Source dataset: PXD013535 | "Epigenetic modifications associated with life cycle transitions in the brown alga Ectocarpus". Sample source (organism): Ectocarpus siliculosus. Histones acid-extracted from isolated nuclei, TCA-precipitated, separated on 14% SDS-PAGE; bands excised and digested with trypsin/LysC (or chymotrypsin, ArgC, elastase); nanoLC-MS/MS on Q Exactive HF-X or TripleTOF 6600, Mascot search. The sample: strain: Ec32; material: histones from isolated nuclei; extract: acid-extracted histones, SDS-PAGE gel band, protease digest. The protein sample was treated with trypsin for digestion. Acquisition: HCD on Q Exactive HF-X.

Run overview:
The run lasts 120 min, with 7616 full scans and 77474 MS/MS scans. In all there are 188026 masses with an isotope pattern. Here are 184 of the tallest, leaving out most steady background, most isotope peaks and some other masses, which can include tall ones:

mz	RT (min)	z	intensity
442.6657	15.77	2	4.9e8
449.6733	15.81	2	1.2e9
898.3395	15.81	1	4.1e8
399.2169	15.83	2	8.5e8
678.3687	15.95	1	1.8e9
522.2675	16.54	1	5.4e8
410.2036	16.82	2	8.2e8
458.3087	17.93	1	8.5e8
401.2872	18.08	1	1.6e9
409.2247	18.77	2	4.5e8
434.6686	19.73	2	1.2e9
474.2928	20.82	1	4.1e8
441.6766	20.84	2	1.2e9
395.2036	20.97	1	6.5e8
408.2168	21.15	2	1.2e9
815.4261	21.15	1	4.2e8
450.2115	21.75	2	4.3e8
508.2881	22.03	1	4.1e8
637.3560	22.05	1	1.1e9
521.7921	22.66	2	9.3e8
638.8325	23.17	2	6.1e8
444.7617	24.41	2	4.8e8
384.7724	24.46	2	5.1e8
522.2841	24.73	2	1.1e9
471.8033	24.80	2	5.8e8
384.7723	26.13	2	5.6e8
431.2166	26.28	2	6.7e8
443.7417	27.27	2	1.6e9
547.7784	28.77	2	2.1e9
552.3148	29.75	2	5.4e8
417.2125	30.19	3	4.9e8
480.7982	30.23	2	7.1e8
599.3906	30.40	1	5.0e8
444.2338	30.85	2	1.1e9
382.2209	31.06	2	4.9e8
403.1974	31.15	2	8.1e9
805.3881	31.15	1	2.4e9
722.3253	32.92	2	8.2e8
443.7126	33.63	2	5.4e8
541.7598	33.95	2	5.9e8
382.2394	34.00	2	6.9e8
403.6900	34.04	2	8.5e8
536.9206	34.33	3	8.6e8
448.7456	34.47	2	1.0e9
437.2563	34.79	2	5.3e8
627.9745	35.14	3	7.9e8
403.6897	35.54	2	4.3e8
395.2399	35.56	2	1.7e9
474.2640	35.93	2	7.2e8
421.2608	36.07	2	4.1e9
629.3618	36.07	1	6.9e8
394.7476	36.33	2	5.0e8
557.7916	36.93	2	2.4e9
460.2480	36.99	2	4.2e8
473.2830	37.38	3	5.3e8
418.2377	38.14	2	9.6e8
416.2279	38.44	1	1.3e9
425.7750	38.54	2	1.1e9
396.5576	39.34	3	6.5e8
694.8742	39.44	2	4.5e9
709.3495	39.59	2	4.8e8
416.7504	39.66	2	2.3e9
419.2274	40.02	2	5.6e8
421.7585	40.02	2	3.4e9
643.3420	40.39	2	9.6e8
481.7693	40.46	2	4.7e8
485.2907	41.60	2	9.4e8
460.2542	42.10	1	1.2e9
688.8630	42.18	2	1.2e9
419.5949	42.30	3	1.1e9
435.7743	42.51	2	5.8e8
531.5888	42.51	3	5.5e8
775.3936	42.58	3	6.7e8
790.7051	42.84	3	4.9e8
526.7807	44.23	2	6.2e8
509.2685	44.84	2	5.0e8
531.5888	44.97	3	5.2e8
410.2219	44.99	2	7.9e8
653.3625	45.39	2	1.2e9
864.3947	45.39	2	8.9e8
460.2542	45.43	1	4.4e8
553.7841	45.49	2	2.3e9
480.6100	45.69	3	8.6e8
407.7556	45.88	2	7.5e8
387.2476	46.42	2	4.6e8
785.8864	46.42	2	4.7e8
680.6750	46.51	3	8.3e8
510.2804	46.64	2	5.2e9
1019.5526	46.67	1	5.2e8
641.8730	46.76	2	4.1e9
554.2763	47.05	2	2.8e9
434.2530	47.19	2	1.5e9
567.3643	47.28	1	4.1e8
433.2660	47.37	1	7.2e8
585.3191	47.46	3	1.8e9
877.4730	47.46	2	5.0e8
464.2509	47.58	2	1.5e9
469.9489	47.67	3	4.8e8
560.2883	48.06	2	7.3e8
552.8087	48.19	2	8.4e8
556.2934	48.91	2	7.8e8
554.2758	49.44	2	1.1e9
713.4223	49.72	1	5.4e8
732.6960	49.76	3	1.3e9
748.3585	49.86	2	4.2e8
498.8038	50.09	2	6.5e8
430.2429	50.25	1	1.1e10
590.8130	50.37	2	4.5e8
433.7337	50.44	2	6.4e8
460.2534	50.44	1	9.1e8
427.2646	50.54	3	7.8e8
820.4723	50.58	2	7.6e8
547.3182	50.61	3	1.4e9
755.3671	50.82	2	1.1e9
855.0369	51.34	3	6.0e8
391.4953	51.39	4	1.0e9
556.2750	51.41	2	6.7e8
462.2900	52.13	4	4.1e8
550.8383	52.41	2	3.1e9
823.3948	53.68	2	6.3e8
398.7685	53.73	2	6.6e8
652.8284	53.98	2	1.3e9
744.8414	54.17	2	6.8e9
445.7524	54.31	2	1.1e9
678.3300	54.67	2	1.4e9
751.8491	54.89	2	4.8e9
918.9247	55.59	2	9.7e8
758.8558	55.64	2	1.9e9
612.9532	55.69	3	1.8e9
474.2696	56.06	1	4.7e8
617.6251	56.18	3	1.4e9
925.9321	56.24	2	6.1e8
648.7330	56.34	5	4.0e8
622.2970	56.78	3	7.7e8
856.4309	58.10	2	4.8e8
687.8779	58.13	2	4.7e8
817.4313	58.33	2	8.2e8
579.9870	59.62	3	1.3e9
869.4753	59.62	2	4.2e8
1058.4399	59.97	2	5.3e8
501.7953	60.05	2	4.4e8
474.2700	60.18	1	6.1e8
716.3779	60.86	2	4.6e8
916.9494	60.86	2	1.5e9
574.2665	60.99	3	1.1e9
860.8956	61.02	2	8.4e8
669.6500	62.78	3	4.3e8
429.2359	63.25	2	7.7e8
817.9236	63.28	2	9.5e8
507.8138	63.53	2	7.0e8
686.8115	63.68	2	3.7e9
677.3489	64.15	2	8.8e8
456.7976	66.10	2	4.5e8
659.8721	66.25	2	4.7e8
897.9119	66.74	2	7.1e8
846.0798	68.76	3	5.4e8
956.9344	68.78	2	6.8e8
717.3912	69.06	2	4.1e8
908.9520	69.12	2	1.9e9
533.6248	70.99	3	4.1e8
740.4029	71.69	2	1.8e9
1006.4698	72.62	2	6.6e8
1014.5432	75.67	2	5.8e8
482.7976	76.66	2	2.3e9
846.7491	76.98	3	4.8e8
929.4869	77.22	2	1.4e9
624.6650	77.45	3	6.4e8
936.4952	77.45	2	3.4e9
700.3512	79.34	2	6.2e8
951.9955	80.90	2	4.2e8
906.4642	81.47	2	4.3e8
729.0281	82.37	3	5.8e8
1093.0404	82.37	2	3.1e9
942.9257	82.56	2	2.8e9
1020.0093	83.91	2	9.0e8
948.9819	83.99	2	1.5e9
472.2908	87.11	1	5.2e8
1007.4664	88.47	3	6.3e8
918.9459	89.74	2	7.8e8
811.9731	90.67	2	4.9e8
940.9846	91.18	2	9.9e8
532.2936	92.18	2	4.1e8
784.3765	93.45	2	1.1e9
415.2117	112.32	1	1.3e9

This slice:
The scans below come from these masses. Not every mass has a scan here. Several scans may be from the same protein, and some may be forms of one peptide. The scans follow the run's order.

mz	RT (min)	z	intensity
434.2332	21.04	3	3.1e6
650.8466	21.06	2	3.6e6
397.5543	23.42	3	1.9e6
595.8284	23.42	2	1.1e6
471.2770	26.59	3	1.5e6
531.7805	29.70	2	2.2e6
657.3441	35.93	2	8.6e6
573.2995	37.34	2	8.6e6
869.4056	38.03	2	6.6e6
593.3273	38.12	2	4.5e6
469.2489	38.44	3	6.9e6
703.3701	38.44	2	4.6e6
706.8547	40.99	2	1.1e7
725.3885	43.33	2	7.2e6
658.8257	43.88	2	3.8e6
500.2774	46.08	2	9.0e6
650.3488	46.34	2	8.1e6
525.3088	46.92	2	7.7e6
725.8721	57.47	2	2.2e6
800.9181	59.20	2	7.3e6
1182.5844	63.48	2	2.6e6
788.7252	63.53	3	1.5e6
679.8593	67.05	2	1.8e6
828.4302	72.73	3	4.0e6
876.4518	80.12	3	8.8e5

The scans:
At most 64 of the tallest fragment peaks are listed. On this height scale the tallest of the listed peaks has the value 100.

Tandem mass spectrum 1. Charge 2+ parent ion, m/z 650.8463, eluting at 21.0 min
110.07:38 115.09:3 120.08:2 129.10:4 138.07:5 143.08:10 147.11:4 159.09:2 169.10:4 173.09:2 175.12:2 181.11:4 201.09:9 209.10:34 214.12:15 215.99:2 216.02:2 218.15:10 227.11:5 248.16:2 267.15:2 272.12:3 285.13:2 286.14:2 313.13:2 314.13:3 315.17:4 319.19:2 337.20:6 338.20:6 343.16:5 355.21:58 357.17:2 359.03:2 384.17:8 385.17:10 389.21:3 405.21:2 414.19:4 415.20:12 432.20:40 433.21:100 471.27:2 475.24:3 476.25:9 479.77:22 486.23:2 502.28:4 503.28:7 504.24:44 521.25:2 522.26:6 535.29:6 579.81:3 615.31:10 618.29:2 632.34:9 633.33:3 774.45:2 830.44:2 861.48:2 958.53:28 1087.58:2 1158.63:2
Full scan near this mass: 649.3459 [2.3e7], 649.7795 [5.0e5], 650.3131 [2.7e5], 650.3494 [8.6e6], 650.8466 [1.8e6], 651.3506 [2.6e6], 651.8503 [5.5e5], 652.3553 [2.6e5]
Candidate peptides:
1. AAAEPSSVRPTSK - near certain, 99%
Protein: Uncharacterized protein (Esi_0015_0028, D8LFG8)
What each peak is:
m/z 115.09: a(2)
m/z 129.10: y(1)-H2O
m/z 143.08: b(2)
m/z 147.11: y(1)
m/z 214.12: b(3)
m/z 315.17: a(4)
m/z 343.16: b(4)
m/z 475.24: b(10)-NH3 2+
m/z 479.77: y(9) 2+
m/z 535.29: y(10)-H2O 2+
m/z 579.81: y(11) 2+
m/z 774.45: y(7)
m/z 861.48: y(8)
m/z 958.53: y(9)
m/z 1087.58: y(10)

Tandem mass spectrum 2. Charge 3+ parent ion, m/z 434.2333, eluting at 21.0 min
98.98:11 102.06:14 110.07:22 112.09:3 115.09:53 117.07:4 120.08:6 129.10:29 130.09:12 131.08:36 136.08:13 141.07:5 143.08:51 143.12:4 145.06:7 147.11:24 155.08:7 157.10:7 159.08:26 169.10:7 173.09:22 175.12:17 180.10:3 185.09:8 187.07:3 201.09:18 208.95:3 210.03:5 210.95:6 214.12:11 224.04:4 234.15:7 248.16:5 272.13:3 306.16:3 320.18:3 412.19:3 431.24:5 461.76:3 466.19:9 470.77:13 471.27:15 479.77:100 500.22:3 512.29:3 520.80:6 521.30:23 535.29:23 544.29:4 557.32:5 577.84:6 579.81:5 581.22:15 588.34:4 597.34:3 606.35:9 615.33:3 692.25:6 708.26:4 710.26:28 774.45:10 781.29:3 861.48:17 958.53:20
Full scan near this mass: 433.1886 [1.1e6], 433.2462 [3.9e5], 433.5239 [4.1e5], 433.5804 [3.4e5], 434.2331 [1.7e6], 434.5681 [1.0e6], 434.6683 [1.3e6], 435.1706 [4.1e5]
Same neutral mass as scan 1, in a different charge state and at about the same time. Shared peaks include that scan's b(2), b(3), y(1), y(7), y(8), y(9), y(9) 2+ and y(11) 2+.
Candidate peptides:
1. AAAEPSSVRPTSK - near certain, 99%
Protein: Uncharacterized protein (Esi_0015_0028, D8LFG8)
What each peak is:
m/z 102.06: imm E
m/z 112.09: imm R-NH3
m/z 115.09: a(2)
m/z 129.10: y(1)-H2O
m/z 130.09: y(1)-NH3
m/z 143.08: b(2)
m/z 147.11: y(1)
m/z 157.10: internal-PS-CO
m/z 173.09: internal-AE-CO
m/z 185.09: internal-PS
m/z 201.09: internal-AE
m/z 214.12: b(3)
m/z 234.15: y(2)
m/z 431.24: y(8) 2+
m/z 470.77: y(9)-H2O 2+
m/z 479.77: y(9) 2+
m/z 535.29: y(10)-H2O 2+
m/z 544.29: y(10) 2+
m/z 579.81: y(11) 2+
m/z 588.34: y(5)
m/z 615.33: y(12) 2+
m/z 774.45: y(7)
m/z 861.48: y(8)
m/z 958.53: y(9)

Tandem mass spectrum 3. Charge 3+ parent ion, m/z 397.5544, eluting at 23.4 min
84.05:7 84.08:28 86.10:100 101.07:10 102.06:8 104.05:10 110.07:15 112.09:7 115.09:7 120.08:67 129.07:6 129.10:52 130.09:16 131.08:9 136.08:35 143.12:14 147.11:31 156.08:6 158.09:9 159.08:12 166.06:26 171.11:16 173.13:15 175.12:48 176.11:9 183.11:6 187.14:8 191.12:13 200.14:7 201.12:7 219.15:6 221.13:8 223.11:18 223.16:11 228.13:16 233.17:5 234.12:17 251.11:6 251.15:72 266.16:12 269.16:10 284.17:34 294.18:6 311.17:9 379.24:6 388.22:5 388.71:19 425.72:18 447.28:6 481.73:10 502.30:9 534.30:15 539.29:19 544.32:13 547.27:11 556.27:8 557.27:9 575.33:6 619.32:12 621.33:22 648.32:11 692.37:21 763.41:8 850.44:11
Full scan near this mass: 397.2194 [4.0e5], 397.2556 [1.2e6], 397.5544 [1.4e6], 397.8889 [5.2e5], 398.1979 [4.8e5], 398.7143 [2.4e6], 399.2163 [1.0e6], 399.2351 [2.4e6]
Candidate peptides:
1. LGGLSAASSSGRK - near certain, 99%
Protein: Uncharacterized protein (Esi_0015_0028, D8LFG8)
What each peak is:
m/z 84.08: imm K-NH3
m/z 86.10: imm L/I
m/z 112.09: imm R-NH3
m/z 129.10: y(1)-H2O
m/z 130.09: y(1)-NH3
m/z 143.12: a(2)
m/z 147.11: y(1)
m/z 171.11: b(2)
m/z 200.14: a(3)
m/z 228.13: b(3)
m/z 311.17: y(6) 2+
m/z 425.72: y(9) 2+
m/z 534.30: y(5)
m/z 539.29: y(12) 2+
m/z 621.33: y(6)
m/z 692.37: y(7)
m/z 763.41: y(8)
m/z 850.44: y(9)

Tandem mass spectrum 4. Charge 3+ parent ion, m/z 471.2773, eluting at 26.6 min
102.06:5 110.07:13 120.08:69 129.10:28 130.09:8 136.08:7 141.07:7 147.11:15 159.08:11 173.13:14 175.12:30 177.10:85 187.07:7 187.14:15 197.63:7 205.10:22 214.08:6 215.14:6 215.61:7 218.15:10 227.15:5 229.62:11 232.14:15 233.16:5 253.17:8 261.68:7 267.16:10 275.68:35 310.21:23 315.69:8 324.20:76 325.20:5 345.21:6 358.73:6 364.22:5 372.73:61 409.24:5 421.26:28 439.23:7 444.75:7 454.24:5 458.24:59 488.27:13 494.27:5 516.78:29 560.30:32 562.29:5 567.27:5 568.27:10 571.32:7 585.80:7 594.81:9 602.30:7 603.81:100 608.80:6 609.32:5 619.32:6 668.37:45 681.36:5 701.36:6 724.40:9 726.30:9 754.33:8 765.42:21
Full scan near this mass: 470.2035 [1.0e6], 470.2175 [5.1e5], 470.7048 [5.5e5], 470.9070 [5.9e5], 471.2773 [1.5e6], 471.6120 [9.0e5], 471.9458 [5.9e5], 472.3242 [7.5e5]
Candidate peptides:
1. KARPPPPPIPEGR - near certain, 99%
Protein: Uncharacterized protein (Esi_0015_0028, D8LFG8)
What each peak is:
m/z 102.06: imm E
m/z 175.12: y(1)
m/z 227.15: b(4) 2+
m/z 229.62: y(4) 2+
m/z 232.14: y(2)
m/z 267.16: b(5)-NH3 2+
m/z 275.68: b(5) 2+
m/z 315.69: b(6)-NH3 2+
m/z 324.20: b(6) 2+
m/z 364.22: b(7)-NH3 2+
m/z 372.73: b(7) 2+
m/z 421.26: b(8) 2+
m/z 458.24: y(4)
m/z 571.32: y(5)
m/z 668.37: y(6)
m/z 765.42: y(7)

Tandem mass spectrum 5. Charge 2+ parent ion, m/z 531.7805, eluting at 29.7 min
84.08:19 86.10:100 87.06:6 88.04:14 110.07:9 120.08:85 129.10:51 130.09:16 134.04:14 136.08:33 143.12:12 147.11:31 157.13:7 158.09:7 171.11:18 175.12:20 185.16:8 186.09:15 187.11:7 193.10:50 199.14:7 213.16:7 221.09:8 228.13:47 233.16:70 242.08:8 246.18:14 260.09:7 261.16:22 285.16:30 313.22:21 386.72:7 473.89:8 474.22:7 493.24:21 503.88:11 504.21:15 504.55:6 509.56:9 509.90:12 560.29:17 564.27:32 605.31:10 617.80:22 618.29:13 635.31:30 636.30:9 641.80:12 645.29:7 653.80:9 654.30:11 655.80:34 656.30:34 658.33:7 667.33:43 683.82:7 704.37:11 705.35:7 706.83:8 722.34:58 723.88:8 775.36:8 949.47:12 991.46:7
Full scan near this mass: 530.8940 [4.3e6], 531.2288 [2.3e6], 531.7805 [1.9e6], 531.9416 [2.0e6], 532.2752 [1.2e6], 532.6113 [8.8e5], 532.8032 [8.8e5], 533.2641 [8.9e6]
Relative to scan 3, the neutral mass is about 128.09 Da lighter. Shared peaks include that scan's b(2) and b(3). Moved by the same mass: scan 3's y(6) to 493.24 (y(5) here), y(7) to 564.27 (y(6) here), y(8) to 635.31 (y(7) here), y(9) to 722.34 (y(8) here).
Candidate peptides:
1. LGGLSAASSSGR - near certain, 99%
Protein: Uncharacterized protein (Esi_0015_0028, D8LFG8)
What each peak is:
m/z 86.10: imm L/I
m/z 143.12: a(2)
m/z 158.09: y(1)-NH3
m/z 171.11: b(2)
m/z 175.12: y(1)
m/z 228.13: b(3)
m/z 493.24: y(5)
m/z 564.27: y(6)
m/z 618.29: y(7)-NH3
m/z 635.31: y(7)
m/z 722.34: y(8)
m/z 949.47: y(11)

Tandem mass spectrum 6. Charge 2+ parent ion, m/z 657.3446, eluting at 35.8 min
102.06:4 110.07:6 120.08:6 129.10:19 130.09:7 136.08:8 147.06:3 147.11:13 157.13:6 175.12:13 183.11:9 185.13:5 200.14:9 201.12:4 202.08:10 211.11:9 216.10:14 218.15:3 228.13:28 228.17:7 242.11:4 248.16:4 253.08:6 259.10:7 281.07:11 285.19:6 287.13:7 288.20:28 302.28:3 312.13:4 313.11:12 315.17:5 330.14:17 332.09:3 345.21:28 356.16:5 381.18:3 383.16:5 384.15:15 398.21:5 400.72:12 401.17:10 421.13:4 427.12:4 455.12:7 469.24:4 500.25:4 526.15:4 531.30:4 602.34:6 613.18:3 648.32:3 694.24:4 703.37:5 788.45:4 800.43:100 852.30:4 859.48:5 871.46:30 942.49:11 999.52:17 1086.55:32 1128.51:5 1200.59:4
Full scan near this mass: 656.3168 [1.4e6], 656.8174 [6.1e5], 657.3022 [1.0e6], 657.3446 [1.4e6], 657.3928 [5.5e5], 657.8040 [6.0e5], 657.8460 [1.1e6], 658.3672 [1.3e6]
Candidate peptides:
1. INSGAAPTAQDLR - near certain, 99%
Protein: Uncharacterized protein (Esi_0015_0028, D8LFG8)
What each peak is:
m/z 175.12: y(1)
m/z 200.14: a(2)
m/z 202.08: internal-NS
m/z 211.11: b(2)-NH3
m/z 216.10: internal-SGA
m/z 228.13: b(2)
m/z 259.10: internal-NSG
m/z 287.13: internal-SGAA
m/z 288.20: y(2)
m/z 315.17: b(3)
m/z 330.14: internal-NSGA
m/z 400.72: y(7) 2+
m/z 703.37: y(6)
m/z 800.43: y(7)
m/z 871.46: y(8)
m/z 942.49: y(9)
m/z 999.52: y(10)
m/z 1086.55: y(11)
m/z 1200.59: y(12)

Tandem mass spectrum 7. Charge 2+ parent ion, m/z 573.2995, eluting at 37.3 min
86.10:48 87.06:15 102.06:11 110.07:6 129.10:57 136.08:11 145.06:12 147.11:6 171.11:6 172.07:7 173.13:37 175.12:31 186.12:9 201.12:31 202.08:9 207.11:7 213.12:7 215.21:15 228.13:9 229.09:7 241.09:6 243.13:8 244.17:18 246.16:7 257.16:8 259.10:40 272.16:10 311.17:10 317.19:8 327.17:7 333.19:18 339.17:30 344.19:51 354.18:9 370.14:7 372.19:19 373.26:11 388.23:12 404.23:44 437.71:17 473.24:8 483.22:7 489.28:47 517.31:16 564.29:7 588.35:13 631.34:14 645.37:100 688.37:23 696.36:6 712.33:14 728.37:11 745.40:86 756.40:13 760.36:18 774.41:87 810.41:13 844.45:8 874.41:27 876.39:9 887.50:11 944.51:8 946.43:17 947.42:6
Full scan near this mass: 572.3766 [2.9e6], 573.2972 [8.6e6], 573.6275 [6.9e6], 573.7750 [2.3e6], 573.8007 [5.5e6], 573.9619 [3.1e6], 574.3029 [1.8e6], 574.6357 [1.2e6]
Candidate peptides:
1. SGGGLEGVTAAAR - near certain, 99%
Protein: Uncharacterized protein (Esi_0015_0028, D8LFG8)
What each peak is:
m/z 86.10: imm L/I
m/z 102.06: imm E
m/z 145.06: b(2)
m/z 172.07: internal-GGG
m/z 175.12: y(1)
m/z 202.08: b(3)
m/z 228.13: internal-GGL
m/z 241.09: b(4)-H2O
m/z 246.16: y(2)
m/z 259.10: b(4)
m/z 272.16: internal-VTA
m/z 317.19: y(3)
m/z 344.19: a(5)
m/z 354.18: b(5)-H2O
m/z 372.19: b(5)
m/z 388.23: y(4)
m/z 483.22: b(6)-H2O
m/z 489.28: y(5)
m/z 588.35: y(6)
m/z 645.37: y(7)
m/z 756.40: y(8)-H2O
m/z 774.41: y(8)
m/z 944.51: y(10)

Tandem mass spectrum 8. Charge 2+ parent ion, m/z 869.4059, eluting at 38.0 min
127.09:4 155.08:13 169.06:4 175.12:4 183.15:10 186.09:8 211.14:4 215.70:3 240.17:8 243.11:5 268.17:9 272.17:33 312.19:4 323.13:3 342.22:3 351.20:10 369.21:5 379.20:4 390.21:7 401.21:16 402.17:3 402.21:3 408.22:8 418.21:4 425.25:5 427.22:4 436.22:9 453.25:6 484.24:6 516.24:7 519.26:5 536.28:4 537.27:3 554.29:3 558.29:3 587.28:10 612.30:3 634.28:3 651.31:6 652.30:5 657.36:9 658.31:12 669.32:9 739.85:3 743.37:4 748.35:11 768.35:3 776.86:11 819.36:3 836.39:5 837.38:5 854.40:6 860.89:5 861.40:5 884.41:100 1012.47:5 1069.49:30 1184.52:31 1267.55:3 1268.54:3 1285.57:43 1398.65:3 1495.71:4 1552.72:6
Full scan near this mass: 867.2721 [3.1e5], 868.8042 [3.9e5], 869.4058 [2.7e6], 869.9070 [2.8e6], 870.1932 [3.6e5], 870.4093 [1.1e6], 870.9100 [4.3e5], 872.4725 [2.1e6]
Candidate peptides:
1. GQGPITDGQPEAADEPR - near certain, 99%
Protein: Uncharacterized protein (Esi_0015_0028, D8LFG8)
What each peak is:
m/z 127.09: internal-GP-CO
m/z 155.08: internal-GP
m/z 169.06: b(2)-NH3
m/z 175.12: y(1)
m/z 183.15: internal-PI-CO
m/z 186.09: b(2)
m/z 211.14: internal-PI
m/z 243.11: b(3)
m/z 268.17: internal-GPI
m/z 272.17: y(2)
m/z 312.19: internal-PIT
m/z 323.13: b(4)-NH3
m/z 369.21: internal-GPIT
m/z 401.21: y(3)
m/z 425.25: a(5)
m/z 427.22: internal-PITD
m/z 436.22: b(5)-NH3
m/z 453.25: b(5)
m/z 484.24: internal-PITDG
m/z 516.24: y(4)
m/z 536.28: b(6)-H2O
m/z 554.29: b(6)
m/z 587.28: y(5)
m/z 612.30: internal-PITDGQ
m/z 634.28: y(12)-H2O 2+
m/z 651.31: b(7)-H2O
m/z 658.31: y(6)
m/z 669.32: b(7)
m/z 739.85: y(14)-NH3 2+
m/z 748.35: y(14) 2+
m/z 768.35: y(15)-NH3 2+
m/z 776.86: y(15) 2+
m/z 836.39: b(9)-H2O
m/z 837.38: b(9)-NH3
m/z 854.40: b(9)
m/z 860.89: precursor-NH3 2+
m/z 861.40: precursor-NH3 2+ iso1
m/z 884.41: y(8)
m/z 1012.47: y(9)
m/z 1069.49: y(10)
m/z 1184.52: y(11)
m/z 1267.55: y(12)-H2O
m/z 1268.54: y(12)-NH3
m/z 1285.57: y(12)
m/z 1398.65: y(13)
m/z 1495.71: y(14)
m/z 1552.72: y(15)

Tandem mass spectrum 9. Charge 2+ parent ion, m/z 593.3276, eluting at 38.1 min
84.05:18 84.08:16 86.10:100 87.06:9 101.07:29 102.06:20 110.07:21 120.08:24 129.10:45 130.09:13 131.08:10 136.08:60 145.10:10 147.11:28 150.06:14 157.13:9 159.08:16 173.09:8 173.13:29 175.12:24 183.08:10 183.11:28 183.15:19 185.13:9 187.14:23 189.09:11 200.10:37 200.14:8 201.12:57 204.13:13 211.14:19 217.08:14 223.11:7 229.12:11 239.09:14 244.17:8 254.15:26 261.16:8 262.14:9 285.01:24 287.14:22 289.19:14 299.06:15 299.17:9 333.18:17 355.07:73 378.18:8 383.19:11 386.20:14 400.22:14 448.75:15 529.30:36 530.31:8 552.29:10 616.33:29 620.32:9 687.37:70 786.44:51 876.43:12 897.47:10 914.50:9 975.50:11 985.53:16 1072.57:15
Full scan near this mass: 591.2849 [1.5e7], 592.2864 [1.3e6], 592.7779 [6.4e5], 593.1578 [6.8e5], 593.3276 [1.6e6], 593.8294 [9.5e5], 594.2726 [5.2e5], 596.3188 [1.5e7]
Candidate peptides:
1. ISAQVASPVADK - near certain, 99%
Protein: Uncharacterized protein (Esi_0015_0028, D8LFG8)
What each peak is:
m/z 84.05: imm Q-NH3
m/z 84.08: imm K-NH3
m/z 86.10: imm L/I
m/z 101.07: imm Q
m/z 129.10: y(1)-H2O
m/z 130.09: y(1)-NH3
m/z 131.08: internal-SA-CO
m/z 147.11: y(1)
m/z 159.08: internal-SA
m/z 173.13: a(2)
m/z 183.11: b(2)-H2O
m/z 200.10: internal-AQ
m/z 201.12: b(2)
m/z 244.17: a(3)
m/z 254.15: b(3)-H2O
m/z 262.14: y(2)
m/z 287.14: internal-SAQ
m/z 299.17: internal-AQV
m/z 333.18: y(3)
m/z 383.19: b(4)-NH3
m/z 386.20: internal-SAQV
m/z 400.22: b(4)
m/z 448.75: y(9)-H2O 2+
m/z 529.30: y(5)
m/z 616.33: y(6)
m/z 687.37: y(7)
m/z 786.44: y(8)
m/z 897.47: y(9)-NH3
m/z 914.50: y(9)
m/z 985.53: y(10)
m/z 1072.57: y(11)

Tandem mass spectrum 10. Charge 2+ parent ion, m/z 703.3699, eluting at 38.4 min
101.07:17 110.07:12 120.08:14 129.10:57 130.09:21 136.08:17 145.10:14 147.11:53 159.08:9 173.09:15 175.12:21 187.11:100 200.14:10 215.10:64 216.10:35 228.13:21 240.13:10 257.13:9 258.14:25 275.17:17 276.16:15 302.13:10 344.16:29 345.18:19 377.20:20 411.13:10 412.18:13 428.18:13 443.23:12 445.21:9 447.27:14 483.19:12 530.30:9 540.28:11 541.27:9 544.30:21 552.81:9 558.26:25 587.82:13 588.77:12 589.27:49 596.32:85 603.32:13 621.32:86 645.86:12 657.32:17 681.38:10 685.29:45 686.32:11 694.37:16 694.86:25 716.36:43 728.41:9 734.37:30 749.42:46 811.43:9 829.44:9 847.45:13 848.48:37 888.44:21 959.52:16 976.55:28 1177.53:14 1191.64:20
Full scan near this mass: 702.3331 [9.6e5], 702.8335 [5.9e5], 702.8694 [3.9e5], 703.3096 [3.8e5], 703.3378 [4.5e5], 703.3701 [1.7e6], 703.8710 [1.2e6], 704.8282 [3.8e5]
Candidate peptides:
1. DVSQQVKPFTEK - near certain, 99%
Protein: Uncharacterized protein (Esi_0015_0028, D8LFG8)
What each peak is:
m/z 101.07: imm Q
m/z 120.08: imm F
m/z 129.10: y(1)-H2O
m/z 130.09: y(1)-NH3
m/z 147.11: y(1)
m/z 187.11: a(2)
m/z 200.14: internal-QV-CO
m/z 215.10: b(2)
m/z 216.10: internal-SQ
m/z 228.13: internal-QV
m/z 257.13: internal-QQ
m/z 258.14: y(2)-H2O
m/z 276.16: y(2)
m/z 302.13: b(3)
m/z 344.16: internal-SQQ
m/z 377.20: y(3)
m/z 412.18: b(4)-H2O
m/z 443.23: internal-VSQQ
m/z 544.30: y(9)-NH3 2+
m/z 552.81: y(9) 2+
m/z 558.26: b(5)
m/z 587.82: y(10)-NH3 2+
m/z 596.32: y(10) 2+
m/z 603.32: y(5)-H2O
m/z 621.32: y(5)
m/z 645.86: y(11) 2+
m/z 657.32: b(6)
m/z 694.37: precursor-H2O 2+
m/z 694.86: precursor-NH3 2+
m/z 749.42: y(6)
m/z 848.48: y(7)
m/z 959.52: y(8)-NH3
m/z 976.55: y(8)
m/z 1191.64: y(10)

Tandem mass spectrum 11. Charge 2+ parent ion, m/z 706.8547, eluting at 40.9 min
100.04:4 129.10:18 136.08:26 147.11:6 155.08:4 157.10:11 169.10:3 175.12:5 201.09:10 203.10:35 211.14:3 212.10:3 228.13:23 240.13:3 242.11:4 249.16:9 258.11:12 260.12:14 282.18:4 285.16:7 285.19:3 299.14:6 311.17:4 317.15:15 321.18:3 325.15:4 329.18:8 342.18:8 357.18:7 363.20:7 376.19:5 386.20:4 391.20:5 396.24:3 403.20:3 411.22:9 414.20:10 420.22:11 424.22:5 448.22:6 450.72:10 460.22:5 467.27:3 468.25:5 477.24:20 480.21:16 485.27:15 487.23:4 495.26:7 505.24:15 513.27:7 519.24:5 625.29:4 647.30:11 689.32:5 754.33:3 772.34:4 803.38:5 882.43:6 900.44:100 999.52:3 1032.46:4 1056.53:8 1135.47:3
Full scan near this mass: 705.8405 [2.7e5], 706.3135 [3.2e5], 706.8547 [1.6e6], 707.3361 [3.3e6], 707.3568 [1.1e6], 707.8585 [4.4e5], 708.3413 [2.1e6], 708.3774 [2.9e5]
Candidate peptides:
1. GVAEGVPGVGAGGEEK - near certain, 99%
Protein: Uncharacterized protein (Esi_0015_0028, D8LFG8)
What each peak is:
m/z 129.10: a(2)
m/z 147.11: y(1)
m/z 157.10: b(2)
m/z 228.13: b(3)
m/z 258.11: internal-AEG
m/z 285.16: internal-GVGA
m/z 311.17: internal-GVPG
m/z 329.18: a(4)
m/z 357.18: b(4)
m/z 386.20: a(5)
m/z 414.20: b(5)
m/z 450.72: y(10) 2+
m/z 485.27: a(6)
m/z 495.26: b(6)-H2O
m/z 513.27: b(6)
m/z 519.24: y(5)
m/z 647.30: y(7)
m/z 803.38: y(9)
m/z 882.43: y(10)-H2O
m/z 900.44: y(10)
m/z 999.52: y(11)
m/z 1056.53: y(12)

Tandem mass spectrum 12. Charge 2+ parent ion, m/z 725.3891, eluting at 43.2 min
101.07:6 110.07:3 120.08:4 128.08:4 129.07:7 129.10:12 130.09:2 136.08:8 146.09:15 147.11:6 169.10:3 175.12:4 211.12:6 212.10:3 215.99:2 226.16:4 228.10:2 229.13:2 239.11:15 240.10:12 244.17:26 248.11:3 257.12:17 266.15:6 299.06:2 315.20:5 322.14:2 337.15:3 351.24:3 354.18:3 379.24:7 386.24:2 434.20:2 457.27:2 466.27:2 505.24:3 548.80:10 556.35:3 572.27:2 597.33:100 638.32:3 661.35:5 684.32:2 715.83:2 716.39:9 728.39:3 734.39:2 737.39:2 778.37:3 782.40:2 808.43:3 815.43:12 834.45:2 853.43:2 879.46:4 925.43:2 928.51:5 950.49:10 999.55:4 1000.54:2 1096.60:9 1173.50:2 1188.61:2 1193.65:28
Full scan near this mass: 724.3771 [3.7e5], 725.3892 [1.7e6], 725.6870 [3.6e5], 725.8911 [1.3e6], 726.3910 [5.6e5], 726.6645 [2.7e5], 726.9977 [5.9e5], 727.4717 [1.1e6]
Candidate peptides:
1. QQPPAISGDVAAAPK - near certain, 99%
Protein: Uncharacterized protein (Esi_0015_0028, D8LFG8)
What each peak is:
m/z 101.07: a(1)
m/z 129.10: y(1)-H2O
m/z 130.09: y(1)-NH3
m/z 147.11: y(1)
m/z 169.10: internal-PA
m/z 226.16: y(2)-H2O
m/z 229.13: a(2)
m/z 239.11: b(2)-H2O
m/z 240.10: b(2)-NH3
m/z 244.17: y(2)
m/z 257.12: b(2)
m/z 266.15: internal-PPA
m/z 315.20: y(3)
m/z 337.15: b(3)-NH3
m/z 354.18: b(3)
m/z 379.24: internal-PPAI
m/z 386.24: y(4)
m/z 434.20: b(4)-NH3
m/z 457.27: y(5)
m/z 466.27: internal-PPAIS
m/z 505.24: b(5)-NH3
m/z 548.80: y(12) 2+
m/z 556.35: y(6)
m/z 597.33: y(13) 2+
m/z 661.35: y(14) 2+
m/z 716.39: precursor-H2O 2+
m/z 728.39: y(8)
m/z 815.43: y(9)
m/z 928.51: y(10)
m/z 999.55: y(11)
m/z 1096.60: y(12)
m/z 1188.61: b(13)-H2O
m/z 1193.65: y(13)

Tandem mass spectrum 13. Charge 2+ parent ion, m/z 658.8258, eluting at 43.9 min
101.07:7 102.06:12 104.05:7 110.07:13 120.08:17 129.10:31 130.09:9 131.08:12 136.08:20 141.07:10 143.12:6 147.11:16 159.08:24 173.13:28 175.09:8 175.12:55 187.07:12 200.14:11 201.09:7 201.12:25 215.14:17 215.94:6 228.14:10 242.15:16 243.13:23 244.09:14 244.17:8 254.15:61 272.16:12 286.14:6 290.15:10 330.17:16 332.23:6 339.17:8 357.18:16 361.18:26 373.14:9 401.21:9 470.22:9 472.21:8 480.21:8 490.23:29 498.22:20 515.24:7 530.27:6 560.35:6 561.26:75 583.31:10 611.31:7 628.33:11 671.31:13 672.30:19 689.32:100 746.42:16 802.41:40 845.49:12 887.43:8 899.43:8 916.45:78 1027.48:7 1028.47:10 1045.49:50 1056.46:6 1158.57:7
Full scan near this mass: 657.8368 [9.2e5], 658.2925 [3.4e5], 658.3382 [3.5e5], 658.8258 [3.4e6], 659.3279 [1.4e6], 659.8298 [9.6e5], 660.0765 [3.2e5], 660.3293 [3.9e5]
Candidate peptides:
1. ASLENLQAEADR - near certain, 99%
Protein: Uncharacterized protein (Esi_0015_0028, D8LFG8)
What each peak is:
m/z 101.07: imm Q
m/z 102.06: imm E
m/z 131.08: a(2)
m/z 141.07: b(2)-H2O
m/z 159.08: b(2)
m/z 173.13: internal-SL-CO
m/z 175.12: y(1)
m/z 200.14: internal-NL-CO
m/z 201.09: internal-AE
m/z 201.12: internal-SL
m/z 215.14: internal-LE-CO
m/z 228.14: internal-NL
m/z 242.15: internal-LQ
m/z 243.13: internal-LE
m/z 244.17: a(3)
m/z 254.15: b(3)-H2O
m/z 272.16: b(3)
m/z 290.15: y(2)
m/z 330.17: internal-SLE
m/z 339.17: internal-LEN-H2O
m/z 357.18: internal-LEN
m/z 361.18: y(3)
m/z 490.23: y(4)
m/z 498.22: b(5)-NH3
m/z 515.24: b(5)
m/z 561.26: y(5)
m/z 611.31: b(6)-NH3
m/z 628.33: b(6)
m/z 671.31: y(6)-H2O
m/z 672.30: y(6)-NH3
m/z 689.32: y(6)
m/z 802.41: y(7)
m/z 899.43: y(8)-NH3
m/z 916.45: y(8)
m/z 1027.48: y(9)-H2O
m/z 1028.47: y(9)-NH3
m/z 1045.49: y(9)
m/z 1158.57: y(10)
Probably co-isolated: ADGEVVWLDKGK, 2+, precursor 658.85. Ions: y(1) 147.11, b(2) 187.07, b(3) 244.09, y(3) 332.23, b(4) 373.14, b(5) 472.21, y(6) 746.42, y(7) 845.49

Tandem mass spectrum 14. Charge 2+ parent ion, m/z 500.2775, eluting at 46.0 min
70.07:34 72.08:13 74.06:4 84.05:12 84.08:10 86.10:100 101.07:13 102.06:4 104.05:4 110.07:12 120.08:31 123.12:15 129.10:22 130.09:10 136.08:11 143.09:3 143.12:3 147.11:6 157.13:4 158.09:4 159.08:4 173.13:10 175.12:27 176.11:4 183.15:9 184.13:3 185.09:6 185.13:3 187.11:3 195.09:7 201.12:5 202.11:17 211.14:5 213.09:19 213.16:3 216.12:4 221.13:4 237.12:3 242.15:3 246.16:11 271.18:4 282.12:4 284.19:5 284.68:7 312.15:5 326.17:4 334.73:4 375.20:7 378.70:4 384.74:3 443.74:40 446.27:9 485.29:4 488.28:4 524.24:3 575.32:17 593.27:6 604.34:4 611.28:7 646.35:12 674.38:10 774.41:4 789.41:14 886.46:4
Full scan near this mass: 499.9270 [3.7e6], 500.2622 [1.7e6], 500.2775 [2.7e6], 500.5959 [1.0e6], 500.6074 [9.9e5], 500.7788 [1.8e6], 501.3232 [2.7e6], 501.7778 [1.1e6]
Candidate peptides:
1. LPDVETAVR - near certain, 99%
Protein: Uncharacterized protein (Esi_0015_0028, D8LFG8)
What each peak is:
m/z 70.07: imm P
m/z 72.08: imm V
m/z 74.06: imm T
m/z 84.05: imm E-H2O
m/z 86.10: imm L/I
m/z 102.06: imm E
m/z 158.09: y(1)-NH3
m/z 175.12: y(1)
m/z 183.15: a(2)
m/z 185.09: internal-PD-CO
m/z 211.14: b(2)
m/z 213.09: internal-PD
m/z 312.15: internal-PDV
m/z 326.17: b(3)
m/z 443.74: y(8) 2+
m/z 446.27: y(4)
m/z 575.32: y(5)
m/z 674.38: y(6)
m/z 789.41: y(7)
m/z 886.46: y(8)
Probably co-isolated: GHSLESIQASIEAR, 3+, precursor 499.93. Ions: b(2) 195.09, y(2) 246.16, b(3) 282.12, y(3) 375.20, y(4) 488.28, b(5) 524.24, b(6) 611.28, y(6) 646.35, y(7) 774.41

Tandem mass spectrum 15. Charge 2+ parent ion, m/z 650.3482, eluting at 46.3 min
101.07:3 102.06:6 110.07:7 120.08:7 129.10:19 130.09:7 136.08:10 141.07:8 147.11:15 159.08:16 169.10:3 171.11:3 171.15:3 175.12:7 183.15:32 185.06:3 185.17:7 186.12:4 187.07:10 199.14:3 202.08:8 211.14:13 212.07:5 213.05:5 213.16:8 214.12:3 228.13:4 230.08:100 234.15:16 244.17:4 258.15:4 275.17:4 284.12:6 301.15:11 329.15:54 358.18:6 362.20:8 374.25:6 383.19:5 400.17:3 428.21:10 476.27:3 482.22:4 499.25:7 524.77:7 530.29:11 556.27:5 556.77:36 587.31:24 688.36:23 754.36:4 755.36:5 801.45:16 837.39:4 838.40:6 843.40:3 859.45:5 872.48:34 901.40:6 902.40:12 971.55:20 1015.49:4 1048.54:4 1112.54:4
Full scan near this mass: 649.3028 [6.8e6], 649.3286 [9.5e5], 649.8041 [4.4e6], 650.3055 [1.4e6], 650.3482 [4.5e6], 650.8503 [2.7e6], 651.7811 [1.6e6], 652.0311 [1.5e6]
Candidate peptides:
1. DNVVALTGPASQK - near certain, 99%
Protein: Uncharacterized protein (Esi_0015_0028, D8LFG8)
What each peak is:
m/z 101.07: imm Q
m/z 129.10: y(1)-H2O
m/z 130.09: y(1)-NH3
m/z 141.07: internal-TG-H2O
m/z 147.11: y(1)
m/z 159.08: internal-TG
m/z 169.10: internal-PA
m/z 171.11: internal-VA
m/z 171.15: internal-VV-CO
m/z 186.12: internal-NV-CO
m/z 199.14: internal-VV
m/z 202.08: a(2)
m/z 212.07: b(2)-H2O
m/z 213.05: b(2)-NH3
m/z 214.12: internal-NV
m/z 230.08: b(2)
m/z 258.15: y(2)-NH3
m/z 275.17: y(2)
m/z 301.15: a(3)
m/z 329.15: b(3)
m/z 362.20: y(3)
m/z 428.21: b(4)
m/z 482.22: b(5)-NH3
m/z 499.25: b(5)
m/z 530.29: y(5)
m/z 587.31: y(6)
m/z 688.36: y(7)
m/z 801.45: y(8)
m/z 872.48: y(9)
m/z 971.55: y(10)
Probably co-isolated: GEPIM[Oxidation]YDIESK, 2+, precursor 649.30. Ions: b(2) 187.07, y(2) 234.15, b(3) 284.12, y(4) 476.27, y(6) 754.36, y(7) 901.40

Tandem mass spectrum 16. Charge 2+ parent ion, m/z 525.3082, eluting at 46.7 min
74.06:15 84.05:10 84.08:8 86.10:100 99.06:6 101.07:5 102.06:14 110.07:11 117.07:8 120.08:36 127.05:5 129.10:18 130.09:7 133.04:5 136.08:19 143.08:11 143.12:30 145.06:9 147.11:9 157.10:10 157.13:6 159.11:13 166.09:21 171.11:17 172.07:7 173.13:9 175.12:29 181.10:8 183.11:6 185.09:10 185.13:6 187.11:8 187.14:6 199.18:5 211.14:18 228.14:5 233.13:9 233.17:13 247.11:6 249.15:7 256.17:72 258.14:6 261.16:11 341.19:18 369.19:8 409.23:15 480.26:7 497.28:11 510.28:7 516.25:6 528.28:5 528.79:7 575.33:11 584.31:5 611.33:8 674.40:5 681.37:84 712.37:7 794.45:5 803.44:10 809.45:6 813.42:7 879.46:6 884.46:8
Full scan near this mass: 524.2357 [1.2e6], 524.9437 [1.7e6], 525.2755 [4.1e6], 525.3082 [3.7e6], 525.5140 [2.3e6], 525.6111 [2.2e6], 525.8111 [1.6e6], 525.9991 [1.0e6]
Candidate peptides:
1. AALLPSPPQR - very likely, 95%
Protein: Uncharacterized protein (Esi_0015_0028, D8LFG8)
What each peak is:
m/z 84.05: imm Q-NH3
m/z 86.10: imm L/I
m/z 101.07: imm Q
m/z 143.08: b(2)
m/z 175.12: y(1)
m/z 256.17: b(3)
m/z 341.19: y(6) 2+
m/z 480.26: y(4)-NH3
m/z 497.28: y(4)
m/z 584.31: y(5)
m/z 681.37: y(6)
m/z 794.45: y(7)

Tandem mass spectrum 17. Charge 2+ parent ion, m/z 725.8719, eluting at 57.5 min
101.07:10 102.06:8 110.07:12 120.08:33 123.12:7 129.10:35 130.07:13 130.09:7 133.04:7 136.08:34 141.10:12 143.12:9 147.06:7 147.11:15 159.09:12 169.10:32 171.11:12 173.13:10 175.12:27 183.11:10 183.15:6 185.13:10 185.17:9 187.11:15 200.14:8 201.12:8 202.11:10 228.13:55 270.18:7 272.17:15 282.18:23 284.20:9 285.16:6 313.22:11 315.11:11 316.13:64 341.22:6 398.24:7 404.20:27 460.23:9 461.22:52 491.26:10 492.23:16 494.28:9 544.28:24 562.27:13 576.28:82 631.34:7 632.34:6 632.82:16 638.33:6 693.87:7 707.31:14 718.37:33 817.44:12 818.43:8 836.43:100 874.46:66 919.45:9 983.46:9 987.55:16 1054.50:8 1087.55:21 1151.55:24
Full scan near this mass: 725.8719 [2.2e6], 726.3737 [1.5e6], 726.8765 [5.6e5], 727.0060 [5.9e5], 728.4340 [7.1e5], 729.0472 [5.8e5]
Candidate peptides:
1. VSLPAM[Oxidation]PTFGTTGR - near certain, 99%
Protein: Uncharacterized protein (Esi_0015_0028, D8LFG8)
What each peak is:
m/z 120.08: imm F
m/z 169.10: b(2)-H2O
m/z 175.12: y(1)
m/z 187.11: b(2)
m/z 282.18: b(3)-H2O
m/z 316.13: internal-PAM[Oxidation]
m/z 460.23: y(9)-CH4SO 2+
m/z 491.26: y(5)
m/z 492.23: y(9) 2+
m/z 544.28: y(11)-CH4SO 2+
m/z 576.28: y(11) 2+
m/z 632.82: y(12) 2+
m/z 638.33: y(6)
m/z 693.87: precursor-CH4SO 2+
m/z 836.43: y(8)
m/z 983.46: y(9)
m/z 1054.50: y(10)
m/z 1087.55: y(11)-CH4SO
m/z 1151.55: y(11)

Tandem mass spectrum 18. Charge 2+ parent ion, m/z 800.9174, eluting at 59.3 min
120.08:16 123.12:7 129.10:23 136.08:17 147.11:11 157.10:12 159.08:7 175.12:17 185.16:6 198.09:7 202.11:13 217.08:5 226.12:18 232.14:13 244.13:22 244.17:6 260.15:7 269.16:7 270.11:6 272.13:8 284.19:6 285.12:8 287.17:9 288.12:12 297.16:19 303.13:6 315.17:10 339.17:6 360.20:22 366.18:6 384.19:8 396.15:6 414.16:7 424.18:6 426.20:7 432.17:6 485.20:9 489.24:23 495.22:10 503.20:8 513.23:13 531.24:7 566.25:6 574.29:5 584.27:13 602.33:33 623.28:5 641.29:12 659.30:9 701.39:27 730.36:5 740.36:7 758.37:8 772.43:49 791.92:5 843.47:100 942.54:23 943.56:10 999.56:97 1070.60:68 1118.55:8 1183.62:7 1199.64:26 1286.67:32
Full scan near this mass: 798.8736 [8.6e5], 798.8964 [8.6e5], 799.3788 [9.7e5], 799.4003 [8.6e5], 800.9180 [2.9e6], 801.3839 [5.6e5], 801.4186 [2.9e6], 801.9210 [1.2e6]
Candidate peptides:
1. VGSASEAGVAAVLEQGR - near certain, 99%
Protein: Uncharacterized protein (Esi_0015_0028, D8LFG8)
What each peak is:
m/z 129.10: a(2)
m/z 157.10: b(2)
m/z 159.08: internal-SA
m/z 175.12: y(1)
m/z 217.08: internal-SE
m/z 226.12: b(3)-H2O
m/z 232.14: y(2)
m/z 244.13: b(3)
m/z 270.11: internal-ASE-H2O
m/z 287.17: a(4)
m/z 288.12: internal-ASE
m/z 297.16: b(4)-H2O
m/z 303.13: internal-GSAS
m/z 315.17: b(4)
m/z 360.20: y(3)
m/z 384.19: b(5)-H2O
m/z 489.24: y(4)
m/z 513.23: b(6)-H2O
m/z 531.24: b(6)
m/z 584.27: b(7)-H2O
m/z 602.33: y(5)
m/z 641.29: b(8)-H2O
m/z 659.30: b(8)
m/z 701.39: y(6)
m/z 740.36: b(9)-H2O
m/z 758.37: b(9)
m/z 772.43: y(7)
m/z 791.92: precursor-H2O 2+
m/z 843.47: y(8)
m/z 942.54: y(9)
m/z 999.56: y(10)
m/z 1070.60: y(11)
m/z 1199.64: y(12)
m/z 1286.67: y(13)

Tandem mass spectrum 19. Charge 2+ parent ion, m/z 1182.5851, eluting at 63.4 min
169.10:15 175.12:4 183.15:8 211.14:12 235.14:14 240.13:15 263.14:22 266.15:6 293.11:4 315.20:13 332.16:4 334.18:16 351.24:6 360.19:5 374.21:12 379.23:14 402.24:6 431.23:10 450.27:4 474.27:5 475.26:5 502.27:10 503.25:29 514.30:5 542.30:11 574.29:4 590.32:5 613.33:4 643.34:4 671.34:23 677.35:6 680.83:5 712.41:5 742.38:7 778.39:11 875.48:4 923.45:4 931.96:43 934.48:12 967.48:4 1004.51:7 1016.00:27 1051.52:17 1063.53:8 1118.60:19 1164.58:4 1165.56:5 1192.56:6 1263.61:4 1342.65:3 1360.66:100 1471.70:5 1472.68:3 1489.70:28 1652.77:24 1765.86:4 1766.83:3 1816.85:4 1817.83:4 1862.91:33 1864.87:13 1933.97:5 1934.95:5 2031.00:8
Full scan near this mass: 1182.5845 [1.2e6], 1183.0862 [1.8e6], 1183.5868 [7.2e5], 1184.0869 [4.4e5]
Candidate peptides:
1. YVAPAPLYEPAEEGVTSSTSPAK - near certain, 99%
Protein: Uncharacterized protein (Esi_0015_0028, D8LFG8)
What each peak is:
m/z 169.10: internal-AP
m/z 183.15: internal-PL-CO
m/z 211.14: internal-PL
m/z 235.14: a(2)
m/z 240.13: internal-APA
m/z 263.14: b(2)
m/z 266.15: internal-PAP
m/z 293.11: internal-YE
m/z 315.20: y(3)
m/z 334.18: b(3)
m/z 374.21: internal-PLY
m/z 379.23: internal-PAPL
m/z 402.24: y(4)
m/z 431.23: b(4)
m/z 474.27: a(5)
m/z 502.27: b(5)
m/z 503.25: internal-PLYE
m/z 542.30: internal-PAPLY
m/z 590.32: y(6)
m/z 671.34: internal-PAPLYE
m/z 677.35: y(7)
m/z 680.83: y(14) 2+
m/z 712.41: b(7)
m/z 778.39: y(8)
m/z 875.48: b(8)
m/z 923.45: y(18)-NH3 2+
m/z 931.96: y(18) 2+
m/z 934.48: y(10)
m/z 967.48: y(19) 2+
m/z 1004.51: b(9)
m/z 1016.00: y(20) 2+
m/z 1051.52: y(21) 2+
m/z 1063.53: y(11)
m/z 1192.56: y(12)
m/z 1263.61: y(13)
m/z 1342.65: y(14)-H2O
m/z 1360.66: y(14)
m/z 1471.70: y(15)-H2O
m/z 1472.68: y(15)-NH3
m/z 1489.70: y(15)
m/z 1652.77: y(16)
m/z 1765.86: y(17)
m/z 1862.91: y(18)
m/z 2031.00: y(20)

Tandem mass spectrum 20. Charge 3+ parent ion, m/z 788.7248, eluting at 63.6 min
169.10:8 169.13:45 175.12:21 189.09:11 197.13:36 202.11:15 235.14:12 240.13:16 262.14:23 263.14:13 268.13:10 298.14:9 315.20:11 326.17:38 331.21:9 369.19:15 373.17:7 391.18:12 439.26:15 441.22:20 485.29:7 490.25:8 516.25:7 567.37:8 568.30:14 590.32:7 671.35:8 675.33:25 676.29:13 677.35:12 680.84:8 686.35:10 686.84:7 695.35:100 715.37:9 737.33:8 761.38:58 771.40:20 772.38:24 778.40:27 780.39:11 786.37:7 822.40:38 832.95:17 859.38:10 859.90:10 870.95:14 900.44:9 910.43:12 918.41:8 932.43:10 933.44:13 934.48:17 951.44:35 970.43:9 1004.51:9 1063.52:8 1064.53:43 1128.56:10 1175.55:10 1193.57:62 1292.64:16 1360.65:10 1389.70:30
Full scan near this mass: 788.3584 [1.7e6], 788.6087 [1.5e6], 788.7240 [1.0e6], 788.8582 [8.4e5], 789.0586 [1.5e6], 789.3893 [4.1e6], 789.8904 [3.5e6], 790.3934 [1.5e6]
Same neutral mass as scan 19, in a different charge state and at about the same time. The peaks in common include that scan's y(3), y(6), y(7), y(8), y(10), y(11), y(14) and y(14) 2+.
Candidate peptides:
1. YVAPAPLYEPAEEGVTSSTSPAK - very likely, 90%
Protein: Uncharacterized protein (Esi_0015_0028, D8LFG8)
What each peak is:
m/z 235.14: a(2)
m/z 263.14: b(2)
m/z 315.20: y(3)
m/z 590.32: y(6)
m/z 677.35: y(7)
m/z 680.84: y(14) 2+
m/z 761.38: y(8)-NH3
m/z 778.40: y(8)
m/z 934.48: y(10)
m/z 1004.51: b(9)
m/z 1063.52: y(11)
m/z 1175.55: y(12)-NH3
m/z 1360.65: y(14)

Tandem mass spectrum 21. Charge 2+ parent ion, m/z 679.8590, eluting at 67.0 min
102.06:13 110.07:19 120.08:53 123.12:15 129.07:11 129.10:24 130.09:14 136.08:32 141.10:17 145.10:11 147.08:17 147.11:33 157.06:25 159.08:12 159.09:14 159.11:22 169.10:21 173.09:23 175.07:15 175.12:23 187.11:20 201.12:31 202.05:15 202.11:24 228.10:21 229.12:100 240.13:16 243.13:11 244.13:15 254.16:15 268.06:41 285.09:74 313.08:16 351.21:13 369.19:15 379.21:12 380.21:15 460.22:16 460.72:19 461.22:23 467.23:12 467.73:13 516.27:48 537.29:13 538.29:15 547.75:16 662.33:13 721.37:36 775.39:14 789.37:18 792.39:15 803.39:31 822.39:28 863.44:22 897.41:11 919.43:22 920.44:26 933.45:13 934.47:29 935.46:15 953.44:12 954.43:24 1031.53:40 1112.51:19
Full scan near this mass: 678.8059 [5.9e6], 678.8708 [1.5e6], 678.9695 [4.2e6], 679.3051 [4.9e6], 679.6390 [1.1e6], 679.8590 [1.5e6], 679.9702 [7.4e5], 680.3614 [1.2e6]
Candidate peptides:
1. VEVPAAAPSWGFK - near certain, 99%
Protein: Uncharacterized protein (Esi_0015_0028, D8LFG8)
What each peak is:
m/z 102.06: imm E
m/z 120.08: imm F
m/z 129.10: y(1)-H2O
m/z 130.09: y(1)-NH3
m/z 147.11: y(1)
m/z 159.09: imm W
m/z 201.12: a(2)
m/z 229.12: b(2)
m/z 240.13: internal-PAA
m/z 351.21: y(3)
m/z 516.27: y(10) 2+
m/z 537.29: y(4)
m/z 721.37: y(6)
m/z 792.39: y(7)
m/z 863.44: y(8)
m/z 934.47: y(9)
m/z 1031.53: y(10)

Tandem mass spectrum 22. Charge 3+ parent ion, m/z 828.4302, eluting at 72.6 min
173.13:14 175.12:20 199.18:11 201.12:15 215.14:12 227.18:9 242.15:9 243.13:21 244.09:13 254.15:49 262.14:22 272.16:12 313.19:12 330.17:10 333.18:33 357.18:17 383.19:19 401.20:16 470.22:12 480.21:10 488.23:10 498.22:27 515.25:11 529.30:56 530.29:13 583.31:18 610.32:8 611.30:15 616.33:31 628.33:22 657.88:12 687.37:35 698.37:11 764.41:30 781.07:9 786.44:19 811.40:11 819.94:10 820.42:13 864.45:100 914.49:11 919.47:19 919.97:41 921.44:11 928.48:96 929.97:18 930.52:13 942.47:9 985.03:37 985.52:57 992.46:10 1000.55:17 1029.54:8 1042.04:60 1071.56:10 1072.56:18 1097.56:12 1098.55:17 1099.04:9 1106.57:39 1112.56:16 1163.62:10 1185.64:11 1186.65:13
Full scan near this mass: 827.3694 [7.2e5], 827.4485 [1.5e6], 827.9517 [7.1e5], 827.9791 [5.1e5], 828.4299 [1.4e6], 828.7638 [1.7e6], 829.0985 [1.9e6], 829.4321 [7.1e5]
Relative to scan 13, this peptide measures about 1166.63 Da heavier. Shared peaks include scan 13's b(3), b(5) and b(6).
Candidate peptides:
1. ASLENLQAEADRISAQVASPVADK - near certain, 99%
Protein: Uncharacterized protein (Esi_0015_0028, D8LFG8)
What each peak is:
m/z 173.13: internal-SL-CO
m/z 201.12: internal-SL
m/z 215.14: internal-LE-CO
m/z 242.15: internal-LQ
m/z 243.13: internal-LE
m/z 244.09: internal-EN
m/z 254.15: b(3)-H2O
m/z 262.14: y(2)
m/z 272.16: b(3)
m/z 313.19: internal-LQA
m/z 330.17: internal-SLE
m/z 333.18: y(3)
m/z 357.18: internal-LEN
m/z 383.19: b(4)-H2O
m/z 401.20: b(4)
m/z 498.22: b(5)-NH3
m/z 515.25: b(5)
m/z 529.30: y(5)
m/z 610.32: b(6)-H2O
m/z 611.30: b(6)-NH3
m/z 616.33: y(6)
m/z 628.33: b(6)
m/z 687.37: y(7)
m/z 764.41: y(15) 2+
m/z 786.44: y(8)
m/z 820.42: y(16)-NH3 2+
m/z 864.45: y(17) 2+
m/z 914.49: y(9)
m/z 919.47: y(18)-H2O 2+
m/z 919.97: y(18)-NH3 2+
m/z 928.48: y(18) 2+
m/z 985.03: y(19) 2+
m/z 985.52: y(10)
m/z 1042.04: y(20) 2+
m/z 1072.56: y(11)
m/z 1097.56: y(21)-H2O 2+
m/z 1106.57: y(21) 2+
m/z 1185.64: y(12)
m/z 1186.65: y(12) iso1

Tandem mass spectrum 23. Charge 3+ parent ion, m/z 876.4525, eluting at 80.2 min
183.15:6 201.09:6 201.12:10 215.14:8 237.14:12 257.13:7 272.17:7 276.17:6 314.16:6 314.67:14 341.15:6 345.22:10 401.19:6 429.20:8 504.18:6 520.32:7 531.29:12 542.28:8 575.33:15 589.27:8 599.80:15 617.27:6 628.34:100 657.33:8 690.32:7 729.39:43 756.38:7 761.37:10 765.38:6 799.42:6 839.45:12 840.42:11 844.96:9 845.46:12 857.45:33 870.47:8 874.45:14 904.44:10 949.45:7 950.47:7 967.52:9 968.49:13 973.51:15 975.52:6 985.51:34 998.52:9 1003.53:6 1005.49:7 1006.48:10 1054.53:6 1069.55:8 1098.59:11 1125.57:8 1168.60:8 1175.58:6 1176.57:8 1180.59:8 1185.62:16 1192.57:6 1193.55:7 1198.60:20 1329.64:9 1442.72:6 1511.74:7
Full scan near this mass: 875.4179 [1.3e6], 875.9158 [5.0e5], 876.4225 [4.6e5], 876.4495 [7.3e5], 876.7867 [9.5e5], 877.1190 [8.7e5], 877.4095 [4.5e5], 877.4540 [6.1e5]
Candidate peptides:
1. EIDALKEAQAEMLSLQQTPPSATR - near certain, 99%
Protein: Uncharacterized protein (Esi_0015_0028, D8LFG8)
What each peak is:
m/z 201.09: internal-EA
m/z 201.12: internal-LS
m/z 215.14: a(2)
m/z 257.13: internal-QQ
m/z 276.17: y(2)
m/z 314.67: y(6) 2+
m/z 429.20: b(4)
m/z 531.29: y(5)
m/z 542.28: b(5)
m/z 599.80: b(11) 2+
m/z 628.34: y(6)
m/z 729.39: y(7)
m/z 756.38: b(14)-H2O 2+
m/z 765.38: b(14) 2+
m/z 799.42: b(7)
m/z 839.45: y(8)-H2O
m/z 840.42: y(8)-NH3
m/z 857.45: y(8)
m/z 870.47: b(8)
m/z 968.49: y(9)-NH3
m/z 985.51: y(9)
m/z 998.52: b(9)
m/z 1069.55: b(10)
m/z 1098.59: y(10)
m/z 1168.60: y(11)-NH3
m/z 1180.59: b(11)-H2O
m/z 1185.62: y(11)
m/z 1198.60: b(11)
m/z 1329.64: b(12)
m/z 1442.72: b(13)
m/z 1511.74: b(14)-H2O

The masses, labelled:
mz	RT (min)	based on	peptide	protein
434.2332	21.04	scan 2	AAAEPSSVRPTSK	Uncharacterized protein (D8LFG8)
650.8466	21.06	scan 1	AAAEPSSVRPTSK	Uncharacterized protein (D8LFG8)
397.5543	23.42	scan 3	LGGLSAASSSGRK	Uncharacterized protein (D8LFG8)
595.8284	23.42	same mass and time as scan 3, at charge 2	LGGLSAASSSGRK	Uncharacterized protein (D8LFG8)
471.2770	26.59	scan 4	KARPPPPPIPEGR	Uncharacterized protein (D8LFG8)
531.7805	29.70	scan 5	LGGLSAASSSGR	Uncharacterized protein (D8LFG8)
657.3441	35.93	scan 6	INSGAAPTAQDLR	Uncharacterized protein (D8LFG8)
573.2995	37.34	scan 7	SGGGLEGVTAAAR	Uncharacterized protein (D8LFG8)
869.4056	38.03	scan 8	GQGPITDGQPEAADEPR	Uncharacterized protein (D8LFG8)
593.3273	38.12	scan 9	ISAQVASPVADK	Uncharacterized protein (D8LFG8)
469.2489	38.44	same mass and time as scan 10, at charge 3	DVSQQVKPFTEK	Uncharacterized protein (D8LFG8)
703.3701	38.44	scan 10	DVSQQVKPFTEK	Uncharacterized protein (D8LFG8)
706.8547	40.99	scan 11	GVAEGVPGVGAGGEEK	Uncharacterized protein (D8LFG8)
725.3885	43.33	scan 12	QQPPAISGDVAAAPK	Uncharacterized protein (D8LFG8)
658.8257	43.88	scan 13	ASLENLQAEADR	Uncharacterized protein (D8LFG8)
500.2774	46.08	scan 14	LPDVETAVR	Uncharacterized protein (D8LFG8)
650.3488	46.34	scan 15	DNVVALTGPASQK	Uncharacterized protein (D8LFG8)
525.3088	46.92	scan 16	AALLPSPPQR	Uncharacterized protein (D8LFG8)
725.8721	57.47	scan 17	VSLPAM[Oxidation]PTFGTTGR	Uncharacterized protein (D8LFG8)
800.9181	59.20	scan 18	VGSASEAGVAAVLEQGR	Uncharacterized protein (D8LFG8)
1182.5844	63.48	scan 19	YVAPAPLYEPAEEGVTSSTSPAK	Uncharacterized protein (D8LFG8)
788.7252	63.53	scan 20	YVAPAPLYEPAEEGVTSSTSPAK	Uncharacterized protein (D8LFG8)
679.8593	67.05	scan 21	VEVPAAAPSWGFK	Uncharacterized protein (D8LFG8)
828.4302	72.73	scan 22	ASLENLQAEADRISAQVASPVADK	Uncharacterized protein (D8LFG8)
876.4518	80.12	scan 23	EIDALKEAQAEMLSLQQTPPSATR	Uncharacterized protein (D8LFG8)

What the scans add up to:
- Scans 1, 2, 3, 4, 5, 6, 7, 8, 9, 10, 11, 12, 13, 14, 15, 16, 17, 18, 19, 20, 21, 22 and 23: 21 peptides of Uncharacterized protein (Esi_0015_0028, D8LFG8). These scans cover residues 14-26, 44-52, 63-75, 86-98, 141-177, 185-241, 280-289, 295-361 and 371-423 of its 756 residues.